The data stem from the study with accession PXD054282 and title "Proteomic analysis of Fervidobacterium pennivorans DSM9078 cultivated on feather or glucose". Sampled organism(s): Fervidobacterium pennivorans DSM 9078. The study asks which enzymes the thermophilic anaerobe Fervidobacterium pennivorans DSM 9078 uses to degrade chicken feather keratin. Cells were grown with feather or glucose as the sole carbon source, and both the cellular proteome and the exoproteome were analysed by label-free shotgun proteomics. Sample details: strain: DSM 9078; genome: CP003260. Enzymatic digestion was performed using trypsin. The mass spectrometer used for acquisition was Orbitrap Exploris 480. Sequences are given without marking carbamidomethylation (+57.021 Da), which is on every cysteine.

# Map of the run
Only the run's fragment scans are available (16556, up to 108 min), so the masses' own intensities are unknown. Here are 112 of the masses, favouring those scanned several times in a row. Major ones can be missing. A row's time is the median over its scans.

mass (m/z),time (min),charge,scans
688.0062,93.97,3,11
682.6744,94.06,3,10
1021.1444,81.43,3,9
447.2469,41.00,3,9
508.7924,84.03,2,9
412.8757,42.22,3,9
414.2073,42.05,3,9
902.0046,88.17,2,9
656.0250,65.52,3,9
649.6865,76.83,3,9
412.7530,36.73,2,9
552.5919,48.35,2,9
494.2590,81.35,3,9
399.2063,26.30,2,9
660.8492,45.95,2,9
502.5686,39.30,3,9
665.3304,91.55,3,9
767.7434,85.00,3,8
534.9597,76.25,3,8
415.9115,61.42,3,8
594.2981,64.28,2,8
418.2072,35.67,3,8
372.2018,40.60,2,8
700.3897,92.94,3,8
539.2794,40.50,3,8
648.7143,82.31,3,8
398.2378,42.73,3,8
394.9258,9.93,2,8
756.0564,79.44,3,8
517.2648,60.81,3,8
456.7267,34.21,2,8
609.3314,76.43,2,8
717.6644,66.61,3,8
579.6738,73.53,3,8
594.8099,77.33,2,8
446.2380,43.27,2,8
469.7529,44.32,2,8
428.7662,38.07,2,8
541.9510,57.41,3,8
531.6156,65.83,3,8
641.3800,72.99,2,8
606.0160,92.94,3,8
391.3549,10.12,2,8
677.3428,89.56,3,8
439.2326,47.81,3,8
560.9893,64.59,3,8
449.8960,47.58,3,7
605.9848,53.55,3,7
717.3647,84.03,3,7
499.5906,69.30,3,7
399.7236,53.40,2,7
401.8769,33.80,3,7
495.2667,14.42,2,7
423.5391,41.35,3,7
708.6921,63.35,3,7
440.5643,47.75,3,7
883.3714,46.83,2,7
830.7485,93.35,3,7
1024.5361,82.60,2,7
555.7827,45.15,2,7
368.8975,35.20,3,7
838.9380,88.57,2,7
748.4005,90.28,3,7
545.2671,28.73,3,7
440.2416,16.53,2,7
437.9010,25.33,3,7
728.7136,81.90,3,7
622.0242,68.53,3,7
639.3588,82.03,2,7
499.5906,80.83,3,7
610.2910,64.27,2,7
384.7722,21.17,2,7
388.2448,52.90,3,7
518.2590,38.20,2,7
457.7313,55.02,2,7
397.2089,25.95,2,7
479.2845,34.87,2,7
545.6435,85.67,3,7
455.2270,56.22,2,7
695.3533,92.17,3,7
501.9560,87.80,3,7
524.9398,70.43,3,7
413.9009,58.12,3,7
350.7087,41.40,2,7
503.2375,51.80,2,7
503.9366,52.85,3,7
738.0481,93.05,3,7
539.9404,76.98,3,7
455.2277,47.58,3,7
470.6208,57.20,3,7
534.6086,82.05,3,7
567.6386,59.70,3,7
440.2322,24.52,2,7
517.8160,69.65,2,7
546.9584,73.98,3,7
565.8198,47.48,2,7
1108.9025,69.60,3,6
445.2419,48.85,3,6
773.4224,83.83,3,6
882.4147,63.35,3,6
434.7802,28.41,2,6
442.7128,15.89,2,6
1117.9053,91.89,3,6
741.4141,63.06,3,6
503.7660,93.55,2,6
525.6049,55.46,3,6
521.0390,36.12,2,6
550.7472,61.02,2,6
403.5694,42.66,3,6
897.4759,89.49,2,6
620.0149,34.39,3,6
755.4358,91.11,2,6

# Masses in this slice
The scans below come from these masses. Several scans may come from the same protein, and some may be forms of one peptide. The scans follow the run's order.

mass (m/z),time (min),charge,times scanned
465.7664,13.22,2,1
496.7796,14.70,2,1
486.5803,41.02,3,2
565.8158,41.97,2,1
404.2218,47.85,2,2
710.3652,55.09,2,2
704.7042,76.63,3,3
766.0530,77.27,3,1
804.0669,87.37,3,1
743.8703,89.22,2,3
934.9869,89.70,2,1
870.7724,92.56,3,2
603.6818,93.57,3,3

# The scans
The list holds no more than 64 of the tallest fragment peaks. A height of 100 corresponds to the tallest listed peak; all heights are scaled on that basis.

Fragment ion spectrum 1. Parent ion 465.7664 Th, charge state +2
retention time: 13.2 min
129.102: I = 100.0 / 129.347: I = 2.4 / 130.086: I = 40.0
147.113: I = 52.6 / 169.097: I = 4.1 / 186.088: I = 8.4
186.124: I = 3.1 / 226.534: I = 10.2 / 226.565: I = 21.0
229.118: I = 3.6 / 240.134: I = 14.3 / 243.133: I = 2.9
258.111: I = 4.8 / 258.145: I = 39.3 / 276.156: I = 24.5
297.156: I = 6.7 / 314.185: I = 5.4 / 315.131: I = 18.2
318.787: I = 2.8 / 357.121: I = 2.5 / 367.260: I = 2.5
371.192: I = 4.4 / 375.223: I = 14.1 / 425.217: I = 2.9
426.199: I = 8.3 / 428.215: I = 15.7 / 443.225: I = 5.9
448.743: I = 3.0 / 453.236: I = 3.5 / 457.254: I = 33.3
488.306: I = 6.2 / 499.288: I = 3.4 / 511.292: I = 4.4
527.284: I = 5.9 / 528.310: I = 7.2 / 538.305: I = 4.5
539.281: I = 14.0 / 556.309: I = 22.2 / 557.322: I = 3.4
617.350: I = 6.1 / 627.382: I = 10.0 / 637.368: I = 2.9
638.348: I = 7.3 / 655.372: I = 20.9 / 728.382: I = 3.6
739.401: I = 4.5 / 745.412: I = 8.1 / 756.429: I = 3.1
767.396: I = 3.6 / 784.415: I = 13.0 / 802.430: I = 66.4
Identified fragments: 129.10 is y(1)-H2O; 130.09 is y(1)-NH3; 147.11 is y(1); 169.10 is b(2)-NH3; 186.09 is int. GQ; 186.12 is b(2); 229.12 is int. VE; 243.13 is int. EL; 258.15 is y(2)-H2O; 276.16 is y(2); 297.16 is b(3)-NH3; 314.19 is b(3); 315.13 is int. GQE; 371.19 is int. QEL; 375.22 is y(3); 425.22 is b(4)-H2O; 426.20 is b(4)-NH3; 428.22 is int. GQEL; 443.23 is b(4); 457.25 is prec-NH3++; 488.31 is y(4); 528.31 is a(5); 539.28 is b(5)-NH3; 556.31 is b(5); 617.35 is y(5); 627.38 is a(6); 637.37 is b(6)-H2O; 638.35 is b(6)-NH3; 655.37 is b(6); 728.38 is y(6)-NH3; 745.41 is y(6); 756.43 is a(7); 767.40 is b(7)-NH3; 784.42 is b(7); 802.43 is y(7)
Peptide call: KGQELVEK [99%]
From: Phosphate-binding protein (Ferpe_1794, H9UEA4)

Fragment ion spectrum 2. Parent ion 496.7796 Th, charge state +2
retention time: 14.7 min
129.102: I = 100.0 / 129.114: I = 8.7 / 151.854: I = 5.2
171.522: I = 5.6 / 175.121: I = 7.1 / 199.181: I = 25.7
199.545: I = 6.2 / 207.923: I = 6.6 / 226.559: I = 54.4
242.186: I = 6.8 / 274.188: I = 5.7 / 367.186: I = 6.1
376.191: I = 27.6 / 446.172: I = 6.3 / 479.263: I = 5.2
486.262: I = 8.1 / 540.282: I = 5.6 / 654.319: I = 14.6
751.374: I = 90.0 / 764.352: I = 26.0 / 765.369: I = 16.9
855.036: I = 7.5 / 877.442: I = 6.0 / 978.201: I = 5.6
Identified fragments: no assignments
Peptide call: not identified

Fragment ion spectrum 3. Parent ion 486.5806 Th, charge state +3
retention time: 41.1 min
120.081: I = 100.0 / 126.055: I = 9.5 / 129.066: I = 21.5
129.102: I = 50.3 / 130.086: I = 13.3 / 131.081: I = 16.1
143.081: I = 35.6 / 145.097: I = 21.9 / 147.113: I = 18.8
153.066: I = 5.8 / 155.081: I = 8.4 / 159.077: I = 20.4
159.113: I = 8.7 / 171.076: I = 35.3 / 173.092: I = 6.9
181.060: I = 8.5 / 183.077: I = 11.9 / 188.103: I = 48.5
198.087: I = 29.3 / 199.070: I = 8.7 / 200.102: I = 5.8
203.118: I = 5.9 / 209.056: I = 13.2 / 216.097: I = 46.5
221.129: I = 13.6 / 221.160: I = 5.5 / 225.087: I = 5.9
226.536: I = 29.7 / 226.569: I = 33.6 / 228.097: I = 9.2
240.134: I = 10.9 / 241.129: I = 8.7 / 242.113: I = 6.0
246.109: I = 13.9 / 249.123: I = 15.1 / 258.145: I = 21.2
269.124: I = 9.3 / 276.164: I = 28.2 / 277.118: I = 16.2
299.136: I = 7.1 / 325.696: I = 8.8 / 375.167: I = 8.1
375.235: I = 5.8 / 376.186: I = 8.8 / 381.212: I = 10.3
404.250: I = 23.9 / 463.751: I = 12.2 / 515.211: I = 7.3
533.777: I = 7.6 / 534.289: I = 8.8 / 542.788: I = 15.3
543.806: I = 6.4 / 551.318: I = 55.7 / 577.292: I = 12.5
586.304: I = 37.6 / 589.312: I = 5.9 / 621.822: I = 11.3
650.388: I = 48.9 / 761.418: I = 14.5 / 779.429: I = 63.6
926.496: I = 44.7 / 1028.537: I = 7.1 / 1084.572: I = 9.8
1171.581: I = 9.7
Identified fragments: 120.08 is immonium F; 129.10 is y(1)-H2O; 130.09 is y(1)-NH3; 131.08 is int. AS-CO; 145.10 is int. TA-CO; 147.11 is y(1); 155.08 is int. TA-H2O; 159.08 is int. AS; 173.09 is int. TA; 188.10 is a(2); 198.09 is b(2)-H2O; 199.07 is b(2)-NH3; 216.10 is b(2); 221.13 is int. TF-CO; 228.10 is int. SGT-H2O; 246.11 is int. SGT; 249.12 is int. TF; 258.15 is y(2)-H2O; 269.12 is b(3)-H2O; 276.16 is y(4)++; 277.12 is int. FE; 325.70 is y(5)++; 375.24 is int. VFK; 376.19 is int. FEV; 381.21 is y(6)-H2O++; 404.25 is y(3); 463.75 is y(7)++; 515.21 is b(6)-NH3; 533.78 is y(9)-H2O++; 534.29 is y(4)-NH3; 542.79 is y(9)++; 551.32 is y(4); 577.29 is y(10)-H2O++; 586.30 is y(10)++; 621.82 is y(11)++; 650.39 is y(5); 761.42 is y(6)-H2O; 779.43 is y(6); 926.50 is y(7); 1084.57 is y(9); 1171.58 is y(10)
Peptide call: NTASGTFEVFKEK [99%]
From: Phosphate-binding protein (Ferpe_1794, H9UEA4)

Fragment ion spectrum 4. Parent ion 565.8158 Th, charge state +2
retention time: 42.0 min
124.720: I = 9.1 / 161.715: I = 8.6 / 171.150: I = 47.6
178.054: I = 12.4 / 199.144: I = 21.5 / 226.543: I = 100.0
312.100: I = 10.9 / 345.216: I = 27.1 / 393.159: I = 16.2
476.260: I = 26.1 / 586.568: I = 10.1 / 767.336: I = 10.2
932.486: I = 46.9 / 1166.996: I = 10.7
Identified fragments: 171.15 is a(2); 199.14 is b(2); 345.22 is y(3); 476.26 is y(4); 932.49 is y(9)
Peptide call: VVSVNGVMPTK [90%]
From: Phosphate-binding protein (Ferpe_1794, H9UEA4)

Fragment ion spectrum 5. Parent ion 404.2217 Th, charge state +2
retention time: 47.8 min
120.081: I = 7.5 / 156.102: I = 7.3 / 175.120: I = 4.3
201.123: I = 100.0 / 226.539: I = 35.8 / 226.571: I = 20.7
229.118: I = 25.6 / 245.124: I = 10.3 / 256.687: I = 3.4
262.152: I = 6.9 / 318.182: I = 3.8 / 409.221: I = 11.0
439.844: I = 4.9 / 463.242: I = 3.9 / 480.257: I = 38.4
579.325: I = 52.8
Identified fragments: 120.08 is immonium F; 175.12 is y(1); 201.12 is a(2); 229.12 is b(2); 245.12 is y(2)-NH3; 262.15 is y(2); 318.18 is int. VAF; 409.22 is y(3); 480.26 is y(4); 579.33 is y(5)
Peptide call: DIVAFSR [99%]
From: Phosphate-binding protein (Ferpe_1794, H9UEA4)

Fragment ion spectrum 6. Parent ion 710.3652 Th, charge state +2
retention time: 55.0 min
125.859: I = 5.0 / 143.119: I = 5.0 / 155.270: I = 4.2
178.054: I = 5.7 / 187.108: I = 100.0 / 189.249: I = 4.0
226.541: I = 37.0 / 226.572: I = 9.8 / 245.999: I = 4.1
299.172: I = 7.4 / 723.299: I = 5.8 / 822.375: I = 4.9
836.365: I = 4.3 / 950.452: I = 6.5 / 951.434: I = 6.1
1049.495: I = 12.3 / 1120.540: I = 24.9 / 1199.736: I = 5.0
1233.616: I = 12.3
Identified fragments: 187.11 is b(2); 1049.50 is y(9); 1120.54 is y(10); 1233.62 is y(11)
Peptide call: SVLAIDCGTQSLR [75%]; other [25%]
From: Carbohydrate kinase (JM64_08645, A0A172T4U5), if the peptide is right

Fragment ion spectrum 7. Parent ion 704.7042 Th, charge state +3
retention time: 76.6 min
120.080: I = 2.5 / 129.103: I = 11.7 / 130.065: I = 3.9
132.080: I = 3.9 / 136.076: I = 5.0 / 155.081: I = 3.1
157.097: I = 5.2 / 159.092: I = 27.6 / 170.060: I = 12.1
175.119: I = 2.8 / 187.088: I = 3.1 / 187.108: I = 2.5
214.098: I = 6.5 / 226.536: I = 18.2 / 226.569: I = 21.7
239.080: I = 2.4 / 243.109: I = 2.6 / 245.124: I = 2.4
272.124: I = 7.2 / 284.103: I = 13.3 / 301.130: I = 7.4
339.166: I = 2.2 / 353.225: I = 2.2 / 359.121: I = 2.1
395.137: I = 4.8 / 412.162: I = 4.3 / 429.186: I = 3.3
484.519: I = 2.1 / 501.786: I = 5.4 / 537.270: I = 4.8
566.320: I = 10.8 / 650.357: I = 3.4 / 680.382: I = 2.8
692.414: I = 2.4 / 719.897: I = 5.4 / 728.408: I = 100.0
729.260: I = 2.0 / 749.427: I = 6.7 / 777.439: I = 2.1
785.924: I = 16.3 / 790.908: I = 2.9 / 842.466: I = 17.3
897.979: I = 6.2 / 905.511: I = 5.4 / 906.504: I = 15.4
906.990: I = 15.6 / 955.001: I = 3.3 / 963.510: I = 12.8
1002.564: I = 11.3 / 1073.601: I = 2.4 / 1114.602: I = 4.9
Identified fragments: 120.08 is immonium F; 159.09 is immonium W; 175.12 is y(1); 243.11 is int. NQ; 245.12 is y(2)-NH3; 284.10 is b(2)-NH3; 301.13 is b(2); 412.16 is b(3)-NH3; 429.19 is b(3); 566.32 is y(10)++; 692.41 is y(6); 719.90 is y(13)-NH3++; 728.41 is y(13)++; 785.92 is y(14)++; 842.47 is y(15)++; 897.98 is y(16)-NH3++; 906.50 is y(16)++; 955.00 is y(17)-NH3++; 963.51 is y(17)++; 1114.60 is y(10)-NH3
Peptide call: WNQIDPNLPARDIVAFSR [90%]
From: Phosphate-binding protein (Ferpe_1794, H9UEA4)

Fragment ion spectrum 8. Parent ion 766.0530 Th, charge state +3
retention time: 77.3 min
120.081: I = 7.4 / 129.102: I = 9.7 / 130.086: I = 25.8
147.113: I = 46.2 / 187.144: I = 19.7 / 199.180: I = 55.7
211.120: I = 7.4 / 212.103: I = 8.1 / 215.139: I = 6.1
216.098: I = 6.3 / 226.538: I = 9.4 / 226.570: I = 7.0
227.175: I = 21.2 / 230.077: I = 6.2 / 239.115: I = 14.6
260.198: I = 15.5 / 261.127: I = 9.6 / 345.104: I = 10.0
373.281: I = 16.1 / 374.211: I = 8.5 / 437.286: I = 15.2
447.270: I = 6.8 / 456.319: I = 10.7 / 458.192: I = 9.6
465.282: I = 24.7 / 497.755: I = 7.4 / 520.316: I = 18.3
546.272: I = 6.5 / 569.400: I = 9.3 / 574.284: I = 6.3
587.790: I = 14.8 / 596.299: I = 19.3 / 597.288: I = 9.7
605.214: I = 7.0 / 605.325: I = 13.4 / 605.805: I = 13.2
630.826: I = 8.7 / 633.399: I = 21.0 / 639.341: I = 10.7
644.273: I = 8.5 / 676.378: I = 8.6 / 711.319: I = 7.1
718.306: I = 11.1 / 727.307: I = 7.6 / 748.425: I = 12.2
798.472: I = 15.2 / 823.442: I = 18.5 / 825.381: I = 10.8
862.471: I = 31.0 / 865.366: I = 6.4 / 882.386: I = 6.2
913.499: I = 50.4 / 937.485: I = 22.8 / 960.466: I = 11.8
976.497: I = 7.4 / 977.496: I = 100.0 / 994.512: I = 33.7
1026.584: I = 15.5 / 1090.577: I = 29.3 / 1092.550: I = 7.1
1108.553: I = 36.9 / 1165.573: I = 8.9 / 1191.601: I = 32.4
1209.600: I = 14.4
Identified fragments: 497.76 is y(10)++; 546.27 is y(11)-NH3++; 825.38 is b(14)++; 937.49 is y(9); 960.47 is b(18)++; 976.50 is y(10)-H2O; 977.50 is y(10)-NH3; 994.51 is y(10); 1108.55 is y(11)
Peptide call: IRAHAYDM[Oxidation]VINGYEVGGGSIR picked at isotope +2 [45%]; other [55%]
From: Aspartate--tRNA ligase (aspS, H9UEJ4), if the peptide is right

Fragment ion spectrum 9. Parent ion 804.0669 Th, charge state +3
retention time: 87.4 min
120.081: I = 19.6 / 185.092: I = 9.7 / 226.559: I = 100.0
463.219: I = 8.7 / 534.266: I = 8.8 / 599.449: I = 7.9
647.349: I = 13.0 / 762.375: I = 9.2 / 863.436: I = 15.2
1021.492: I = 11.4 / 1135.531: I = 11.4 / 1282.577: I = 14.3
Identified fragments: 120.08 is immonium F; 463.22 is y(4); 534.27 is y(5); 647.35 is y(6); 762.38 is y(7); 863.44 is y(8); 1021.49 is y(10); 1135.53 is y(11); 1282.58 is y(12)
Peptide call: LEGAGSSTGIAALFNGTTDIANSSR [90%]
From: Phosphate-binding protein (Ferpe_1794, H9UEA4)

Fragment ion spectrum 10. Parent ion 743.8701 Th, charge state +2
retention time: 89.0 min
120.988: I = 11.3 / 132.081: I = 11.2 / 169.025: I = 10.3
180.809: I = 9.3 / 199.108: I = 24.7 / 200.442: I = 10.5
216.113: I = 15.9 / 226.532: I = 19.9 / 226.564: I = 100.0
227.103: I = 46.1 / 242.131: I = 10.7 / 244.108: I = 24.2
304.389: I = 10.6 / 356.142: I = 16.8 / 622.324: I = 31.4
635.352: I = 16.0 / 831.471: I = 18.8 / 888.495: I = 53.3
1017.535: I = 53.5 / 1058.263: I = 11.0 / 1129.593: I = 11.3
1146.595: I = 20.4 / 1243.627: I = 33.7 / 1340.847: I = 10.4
Identified fragments: 199.11 is int. PE-CO; 216.11 is a(2); 227.10 is int. PE; 244.11 is b(2); 356.14 is int. PEE; 622.32 is y(11)++; 635.35 is y(5); 831.47 is y(7); 888.50 is y(8); 1017.54 is y(9); 1243.63 is y(11)
Peptide call: GWPEEGPVAEFLR [99%]
From: Phosphate-binding protein (Ferpe_1794, H9UEA4)

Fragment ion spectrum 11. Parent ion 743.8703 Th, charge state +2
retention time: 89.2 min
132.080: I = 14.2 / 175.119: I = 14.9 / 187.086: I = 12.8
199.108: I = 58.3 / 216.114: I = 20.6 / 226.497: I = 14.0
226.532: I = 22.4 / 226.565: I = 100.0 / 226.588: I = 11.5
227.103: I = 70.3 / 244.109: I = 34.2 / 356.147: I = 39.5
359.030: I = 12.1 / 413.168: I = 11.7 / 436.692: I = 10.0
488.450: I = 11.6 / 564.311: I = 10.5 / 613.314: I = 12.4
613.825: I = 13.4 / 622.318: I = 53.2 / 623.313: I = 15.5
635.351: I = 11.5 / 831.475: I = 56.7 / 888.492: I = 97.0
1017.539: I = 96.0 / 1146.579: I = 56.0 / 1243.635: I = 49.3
Same precursor as scan 10 and at about the same time. The peaks in common include that scan's b(2), y(5), y(7), y(8), y(9), y(11) and y(11)++.
Identified fragments: 175.12 is y(1); 199.11 is int. PE-CO; 216.11 is a(2); 227.10 is int. PE; 244.11 is b(2); 356.15 is int. PEE; 413.17 is int. PEEG; 564.31 is y(4); 613.31 is y(11)-H2O++; 622.32 is y(11)++; 635.35 is y(5); 831.48 is y(7); 888.49 is y(8); 1017.54 is y(9); 1146.58 is y(10); 1243.64 is y(11)
Peptide call: GWPEEGPVAEFLR [99%]
From: Phosphate-binding protein (Ferpe_1794, H9UEA4)

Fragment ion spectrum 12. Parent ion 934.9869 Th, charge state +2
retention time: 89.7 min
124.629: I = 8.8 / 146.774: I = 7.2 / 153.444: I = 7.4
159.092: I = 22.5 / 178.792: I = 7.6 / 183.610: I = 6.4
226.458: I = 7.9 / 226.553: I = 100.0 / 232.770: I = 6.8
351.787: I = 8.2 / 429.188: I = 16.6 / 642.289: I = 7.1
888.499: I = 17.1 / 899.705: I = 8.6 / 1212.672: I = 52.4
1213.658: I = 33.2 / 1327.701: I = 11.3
Identified fragments: 159.09 is immonium W; 429.19 is b(3); 888.50 is y(8); 1212.67 is y(11); 1327.70 is y(12)
Peptide call: WNQIDPNLPARDIVAF [90%]
From: Phosphate-binding protein (Ferpe_1794, H9UEA4)

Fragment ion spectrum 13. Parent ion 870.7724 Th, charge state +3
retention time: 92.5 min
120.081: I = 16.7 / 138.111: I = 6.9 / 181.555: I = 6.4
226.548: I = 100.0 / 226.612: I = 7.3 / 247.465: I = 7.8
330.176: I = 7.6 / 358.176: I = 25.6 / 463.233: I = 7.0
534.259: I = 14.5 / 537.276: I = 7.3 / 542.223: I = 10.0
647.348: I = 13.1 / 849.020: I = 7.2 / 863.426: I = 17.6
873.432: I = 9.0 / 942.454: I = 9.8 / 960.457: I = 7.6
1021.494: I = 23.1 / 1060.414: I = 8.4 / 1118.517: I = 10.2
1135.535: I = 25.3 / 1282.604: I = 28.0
Relative to scan 9, the neutral mass is about 200.12 Da heavier. Shared peaks include that scan's y(5), y(6), y(8), y(10), y(11) and y(12).
Identified fragments: 120.08 is immonium F; 463.23 is y(4); 534.26 is y(5); 647.35 is y(6); 863.43 is y(8); 942.45 is b(11)-H2O; 960.46 is b(11); 1021.49 is y(10); 1118.52 is y(11)-NH3; 1135.54 is y(11); 1282.60 is y(12)
Peptide call: VTLEGAGSSTGIAALFNGTTDIANSSR [90%]
From: Phosphate-binding protein (Ferpe_1794, H9UEA4)

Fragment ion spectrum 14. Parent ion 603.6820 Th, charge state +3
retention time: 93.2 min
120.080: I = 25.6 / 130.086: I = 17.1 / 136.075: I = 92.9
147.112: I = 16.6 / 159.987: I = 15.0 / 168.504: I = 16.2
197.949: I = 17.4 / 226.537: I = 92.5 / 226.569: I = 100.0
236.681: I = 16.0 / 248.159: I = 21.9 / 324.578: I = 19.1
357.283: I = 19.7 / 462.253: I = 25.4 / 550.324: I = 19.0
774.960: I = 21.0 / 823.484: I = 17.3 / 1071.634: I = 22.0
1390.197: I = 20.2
Identified fragments: 120.08 is immonium F; 130.09 is y(1)-NH3; 136.08 is immonium Y; 147.11 is y(1); 248.16 is y(2); 462.25 is y(4); 774.96 is y(13)++; 823.48 is y(14)++
Peptide call: YPLSRPLFIFIDVTK [90%]
From: Phosphate-binding protein (Ferpe_1794, H9UEA4)

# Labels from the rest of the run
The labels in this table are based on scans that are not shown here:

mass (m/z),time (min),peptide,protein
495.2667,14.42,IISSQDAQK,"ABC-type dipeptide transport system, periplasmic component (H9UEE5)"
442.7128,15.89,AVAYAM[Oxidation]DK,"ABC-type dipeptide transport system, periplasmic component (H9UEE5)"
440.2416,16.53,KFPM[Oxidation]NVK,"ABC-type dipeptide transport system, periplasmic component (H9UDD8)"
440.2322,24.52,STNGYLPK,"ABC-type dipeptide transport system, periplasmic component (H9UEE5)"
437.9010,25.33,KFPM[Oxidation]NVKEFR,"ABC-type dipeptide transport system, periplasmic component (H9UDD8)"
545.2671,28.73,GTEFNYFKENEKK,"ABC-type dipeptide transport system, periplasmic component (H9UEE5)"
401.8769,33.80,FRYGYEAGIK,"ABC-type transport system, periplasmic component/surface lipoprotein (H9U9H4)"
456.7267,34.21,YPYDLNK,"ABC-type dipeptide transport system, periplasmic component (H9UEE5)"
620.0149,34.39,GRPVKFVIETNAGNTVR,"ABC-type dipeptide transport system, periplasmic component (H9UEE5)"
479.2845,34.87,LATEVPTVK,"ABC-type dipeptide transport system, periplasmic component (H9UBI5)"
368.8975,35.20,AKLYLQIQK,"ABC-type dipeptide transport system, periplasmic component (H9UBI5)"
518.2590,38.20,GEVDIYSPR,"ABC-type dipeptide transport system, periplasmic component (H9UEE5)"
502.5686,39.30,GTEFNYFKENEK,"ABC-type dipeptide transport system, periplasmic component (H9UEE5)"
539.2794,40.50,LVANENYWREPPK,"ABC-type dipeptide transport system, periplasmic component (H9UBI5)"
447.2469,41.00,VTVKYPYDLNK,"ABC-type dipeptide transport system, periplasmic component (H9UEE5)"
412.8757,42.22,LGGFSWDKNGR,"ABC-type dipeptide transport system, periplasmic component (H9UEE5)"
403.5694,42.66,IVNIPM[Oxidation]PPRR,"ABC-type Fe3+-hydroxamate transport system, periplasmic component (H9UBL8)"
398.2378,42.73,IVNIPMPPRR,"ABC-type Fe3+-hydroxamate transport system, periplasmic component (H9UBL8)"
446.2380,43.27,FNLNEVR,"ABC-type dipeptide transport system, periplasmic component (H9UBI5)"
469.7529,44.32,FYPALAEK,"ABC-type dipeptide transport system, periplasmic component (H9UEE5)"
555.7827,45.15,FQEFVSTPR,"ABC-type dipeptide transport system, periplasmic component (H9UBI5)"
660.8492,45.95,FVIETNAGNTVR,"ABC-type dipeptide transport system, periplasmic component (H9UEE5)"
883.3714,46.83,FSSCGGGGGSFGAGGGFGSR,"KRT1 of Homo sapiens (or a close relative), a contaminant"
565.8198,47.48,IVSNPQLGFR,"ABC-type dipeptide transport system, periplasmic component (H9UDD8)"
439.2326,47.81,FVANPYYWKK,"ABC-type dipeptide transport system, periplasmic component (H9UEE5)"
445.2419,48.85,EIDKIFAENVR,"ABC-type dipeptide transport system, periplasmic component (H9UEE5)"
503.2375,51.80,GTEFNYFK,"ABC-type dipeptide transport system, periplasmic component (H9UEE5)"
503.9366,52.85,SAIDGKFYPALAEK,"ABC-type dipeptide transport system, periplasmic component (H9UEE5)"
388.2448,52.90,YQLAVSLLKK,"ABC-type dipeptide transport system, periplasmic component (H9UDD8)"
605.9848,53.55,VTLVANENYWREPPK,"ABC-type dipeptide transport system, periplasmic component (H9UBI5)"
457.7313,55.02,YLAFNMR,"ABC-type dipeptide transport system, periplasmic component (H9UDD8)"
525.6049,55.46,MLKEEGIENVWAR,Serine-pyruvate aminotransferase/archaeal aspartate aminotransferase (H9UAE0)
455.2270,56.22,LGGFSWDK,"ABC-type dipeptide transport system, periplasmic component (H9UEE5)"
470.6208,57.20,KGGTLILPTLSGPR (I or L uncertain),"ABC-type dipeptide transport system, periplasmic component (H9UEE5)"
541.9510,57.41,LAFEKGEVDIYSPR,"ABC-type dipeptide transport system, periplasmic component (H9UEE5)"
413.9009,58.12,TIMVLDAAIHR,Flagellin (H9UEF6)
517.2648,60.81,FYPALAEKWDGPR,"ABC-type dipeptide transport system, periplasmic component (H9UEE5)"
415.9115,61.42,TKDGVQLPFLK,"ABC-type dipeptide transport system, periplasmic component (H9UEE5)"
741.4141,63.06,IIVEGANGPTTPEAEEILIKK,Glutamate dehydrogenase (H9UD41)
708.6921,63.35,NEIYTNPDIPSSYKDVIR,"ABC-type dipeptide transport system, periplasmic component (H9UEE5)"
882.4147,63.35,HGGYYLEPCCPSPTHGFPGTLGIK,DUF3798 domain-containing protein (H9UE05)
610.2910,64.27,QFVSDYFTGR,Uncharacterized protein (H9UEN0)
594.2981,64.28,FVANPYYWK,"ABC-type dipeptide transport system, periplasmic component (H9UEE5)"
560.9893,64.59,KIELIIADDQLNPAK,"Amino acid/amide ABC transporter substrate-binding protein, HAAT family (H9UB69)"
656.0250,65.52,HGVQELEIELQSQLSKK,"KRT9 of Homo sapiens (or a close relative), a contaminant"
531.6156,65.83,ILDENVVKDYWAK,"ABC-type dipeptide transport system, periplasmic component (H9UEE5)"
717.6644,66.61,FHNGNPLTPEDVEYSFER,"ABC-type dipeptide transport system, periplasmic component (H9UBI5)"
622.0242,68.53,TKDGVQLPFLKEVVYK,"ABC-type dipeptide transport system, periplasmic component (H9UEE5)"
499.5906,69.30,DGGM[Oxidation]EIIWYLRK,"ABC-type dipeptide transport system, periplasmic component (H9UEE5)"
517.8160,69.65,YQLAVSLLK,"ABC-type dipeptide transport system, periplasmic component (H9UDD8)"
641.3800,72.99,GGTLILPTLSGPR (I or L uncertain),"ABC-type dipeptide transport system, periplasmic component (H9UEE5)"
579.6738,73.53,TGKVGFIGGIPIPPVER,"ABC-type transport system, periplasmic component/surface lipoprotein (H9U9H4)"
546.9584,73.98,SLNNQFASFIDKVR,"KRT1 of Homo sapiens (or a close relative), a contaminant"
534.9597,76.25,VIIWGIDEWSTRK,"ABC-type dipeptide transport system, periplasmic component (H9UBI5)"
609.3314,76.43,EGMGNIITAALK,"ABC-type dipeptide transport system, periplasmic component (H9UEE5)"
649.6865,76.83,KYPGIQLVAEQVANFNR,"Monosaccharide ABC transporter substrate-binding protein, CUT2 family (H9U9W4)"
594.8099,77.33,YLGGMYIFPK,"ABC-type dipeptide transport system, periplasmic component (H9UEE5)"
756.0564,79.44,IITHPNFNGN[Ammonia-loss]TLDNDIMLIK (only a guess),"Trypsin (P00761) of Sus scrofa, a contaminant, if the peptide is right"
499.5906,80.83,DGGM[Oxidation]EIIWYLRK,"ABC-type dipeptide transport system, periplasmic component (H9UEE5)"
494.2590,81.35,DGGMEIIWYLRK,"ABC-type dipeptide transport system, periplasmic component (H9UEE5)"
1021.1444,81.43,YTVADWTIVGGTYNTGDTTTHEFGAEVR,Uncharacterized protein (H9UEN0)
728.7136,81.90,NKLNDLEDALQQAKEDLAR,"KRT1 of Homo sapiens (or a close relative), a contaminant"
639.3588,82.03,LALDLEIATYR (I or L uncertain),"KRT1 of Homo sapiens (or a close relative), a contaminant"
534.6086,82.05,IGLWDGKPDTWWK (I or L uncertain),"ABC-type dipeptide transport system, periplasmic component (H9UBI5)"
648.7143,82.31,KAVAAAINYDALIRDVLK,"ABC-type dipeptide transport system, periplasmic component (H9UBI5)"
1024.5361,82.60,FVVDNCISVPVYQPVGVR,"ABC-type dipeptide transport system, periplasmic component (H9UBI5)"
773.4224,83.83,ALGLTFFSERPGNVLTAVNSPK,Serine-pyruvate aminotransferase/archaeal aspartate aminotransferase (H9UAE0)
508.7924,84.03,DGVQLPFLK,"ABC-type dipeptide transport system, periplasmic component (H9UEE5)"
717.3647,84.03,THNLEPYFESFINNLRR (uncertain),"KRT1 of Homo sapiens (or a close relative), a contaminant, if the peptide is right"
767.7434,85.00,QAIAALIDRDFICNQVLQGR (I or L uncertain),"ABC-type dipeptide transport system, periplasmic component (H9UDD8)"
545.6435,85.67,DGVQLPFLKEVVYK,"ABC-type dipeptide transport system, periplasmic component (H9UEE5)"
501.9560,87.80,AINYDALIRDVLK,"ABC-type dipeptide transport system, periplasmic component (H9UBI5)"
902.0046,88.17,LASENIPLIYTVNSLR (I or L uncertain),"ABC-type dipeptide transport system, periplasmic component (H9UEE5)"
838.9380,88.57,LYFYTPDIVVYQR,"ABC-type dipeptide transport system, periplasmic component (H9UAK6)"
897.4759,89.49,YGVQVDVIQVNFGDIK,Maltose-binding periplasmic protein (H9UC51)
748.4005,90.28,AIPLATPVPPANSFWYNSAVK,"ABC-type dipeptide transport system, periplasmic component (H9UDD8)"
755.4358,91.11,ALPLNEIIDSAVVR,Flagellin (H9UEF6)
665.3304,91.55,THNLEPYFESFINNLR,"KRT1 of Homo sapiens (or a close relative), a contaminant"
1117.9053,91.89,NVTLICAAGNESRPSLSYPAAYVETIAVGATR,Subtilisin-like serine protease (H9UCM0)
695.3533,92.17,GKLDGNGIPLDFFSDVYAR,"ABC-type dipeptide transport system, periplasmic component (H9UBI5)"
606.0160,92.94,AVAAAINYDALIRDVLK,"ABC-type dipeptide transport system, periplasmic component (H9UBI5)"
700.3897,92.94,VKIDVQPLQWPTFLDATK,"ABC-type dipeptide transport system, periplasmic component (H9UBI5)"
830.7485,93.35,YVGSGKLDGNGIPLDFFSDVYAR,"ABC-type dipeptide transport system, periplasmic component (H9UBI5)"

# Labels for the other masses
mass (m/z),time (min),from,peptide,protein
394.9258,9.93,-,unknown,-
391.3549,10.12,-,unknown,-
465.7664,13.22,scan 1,KGQELVEK,Phosphate-binding protein (H9UEA4)
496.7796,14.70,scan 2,unknown,-
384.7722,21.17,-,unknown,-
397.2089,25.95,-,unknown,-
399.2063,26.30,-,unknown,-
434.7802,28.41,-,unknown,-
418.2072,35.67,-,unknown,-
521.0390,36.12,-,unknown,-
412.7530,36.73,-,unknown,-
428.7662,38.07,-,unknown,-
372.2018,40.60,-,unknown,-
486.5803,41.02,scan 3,NTASGTFEVFKEK,Phosphate-binding protein (H9UEA4)
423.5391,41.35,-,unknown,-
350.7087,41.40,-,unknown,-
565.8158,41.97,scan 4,VVSVNGVMPTK,Phosphate-binding protein (H9UEA4)
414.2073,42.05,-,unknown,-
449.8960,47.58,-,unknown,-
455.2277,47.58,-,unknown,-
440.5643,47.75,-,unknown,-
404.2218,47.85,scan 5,DIVAFSR,Phosphate-binding protein (H9UEA4)
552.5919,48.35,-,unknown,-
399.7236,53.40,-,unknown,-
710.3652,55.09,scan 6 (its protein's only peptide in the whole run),SVLAIDCGTQSLR (uncertain),"Carbohydrate kinase (A0A172T4U5), if the peptide is right (rests on one peptide)"
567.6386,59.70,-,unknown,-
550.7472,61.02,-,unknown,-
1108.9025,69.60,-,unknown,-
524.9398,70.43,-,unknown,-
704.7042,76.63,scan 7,WNQIDPNLPARDIVAFSR,Phosphate-binding protein (H9UEA4)
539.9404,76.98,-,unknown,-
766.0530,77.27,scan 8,IRAHAYDM[Oxidation]VINGYEVGGGSIR picked at isotope +2 (only a guess),"aspS, if the peptide is right"
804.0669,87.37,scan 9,LEGAGSSTGIAALFNGTTDIANSSR,Phosphate-binding protein (H9UEA4)
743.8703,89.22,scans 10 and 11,GWPEEGPVAEFLR,Phosphate-binding protein (H9UEA4)
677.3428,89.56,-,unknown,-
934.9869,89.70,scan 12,WNQIDPNLPARDIVAF,Phosphate-binding protein (H9UEA4)
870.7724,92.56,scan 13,VTLEGAGSSTGIAALFNGTTDIANSSR,Phosphate-binding protein (H9UEA4)
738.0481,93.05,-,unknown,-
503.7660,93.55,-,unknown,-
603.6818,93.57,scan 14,YPLSRPLFIFIDVTK,Phosphate-binding protein (H9UEA4)
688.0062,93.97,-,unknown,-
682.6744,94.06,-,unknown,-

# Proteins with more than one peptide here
- Scans 1, 3, 4, 5, 7, 9, 10, 11, 12, 13 and 14: 10 peptides of Phosphate-binding protein (Ferpe_1794, H9UEA4). These scans cover residues 51-77, 133-163, 208-218, 226-253 and 259-266 of its 275 residues.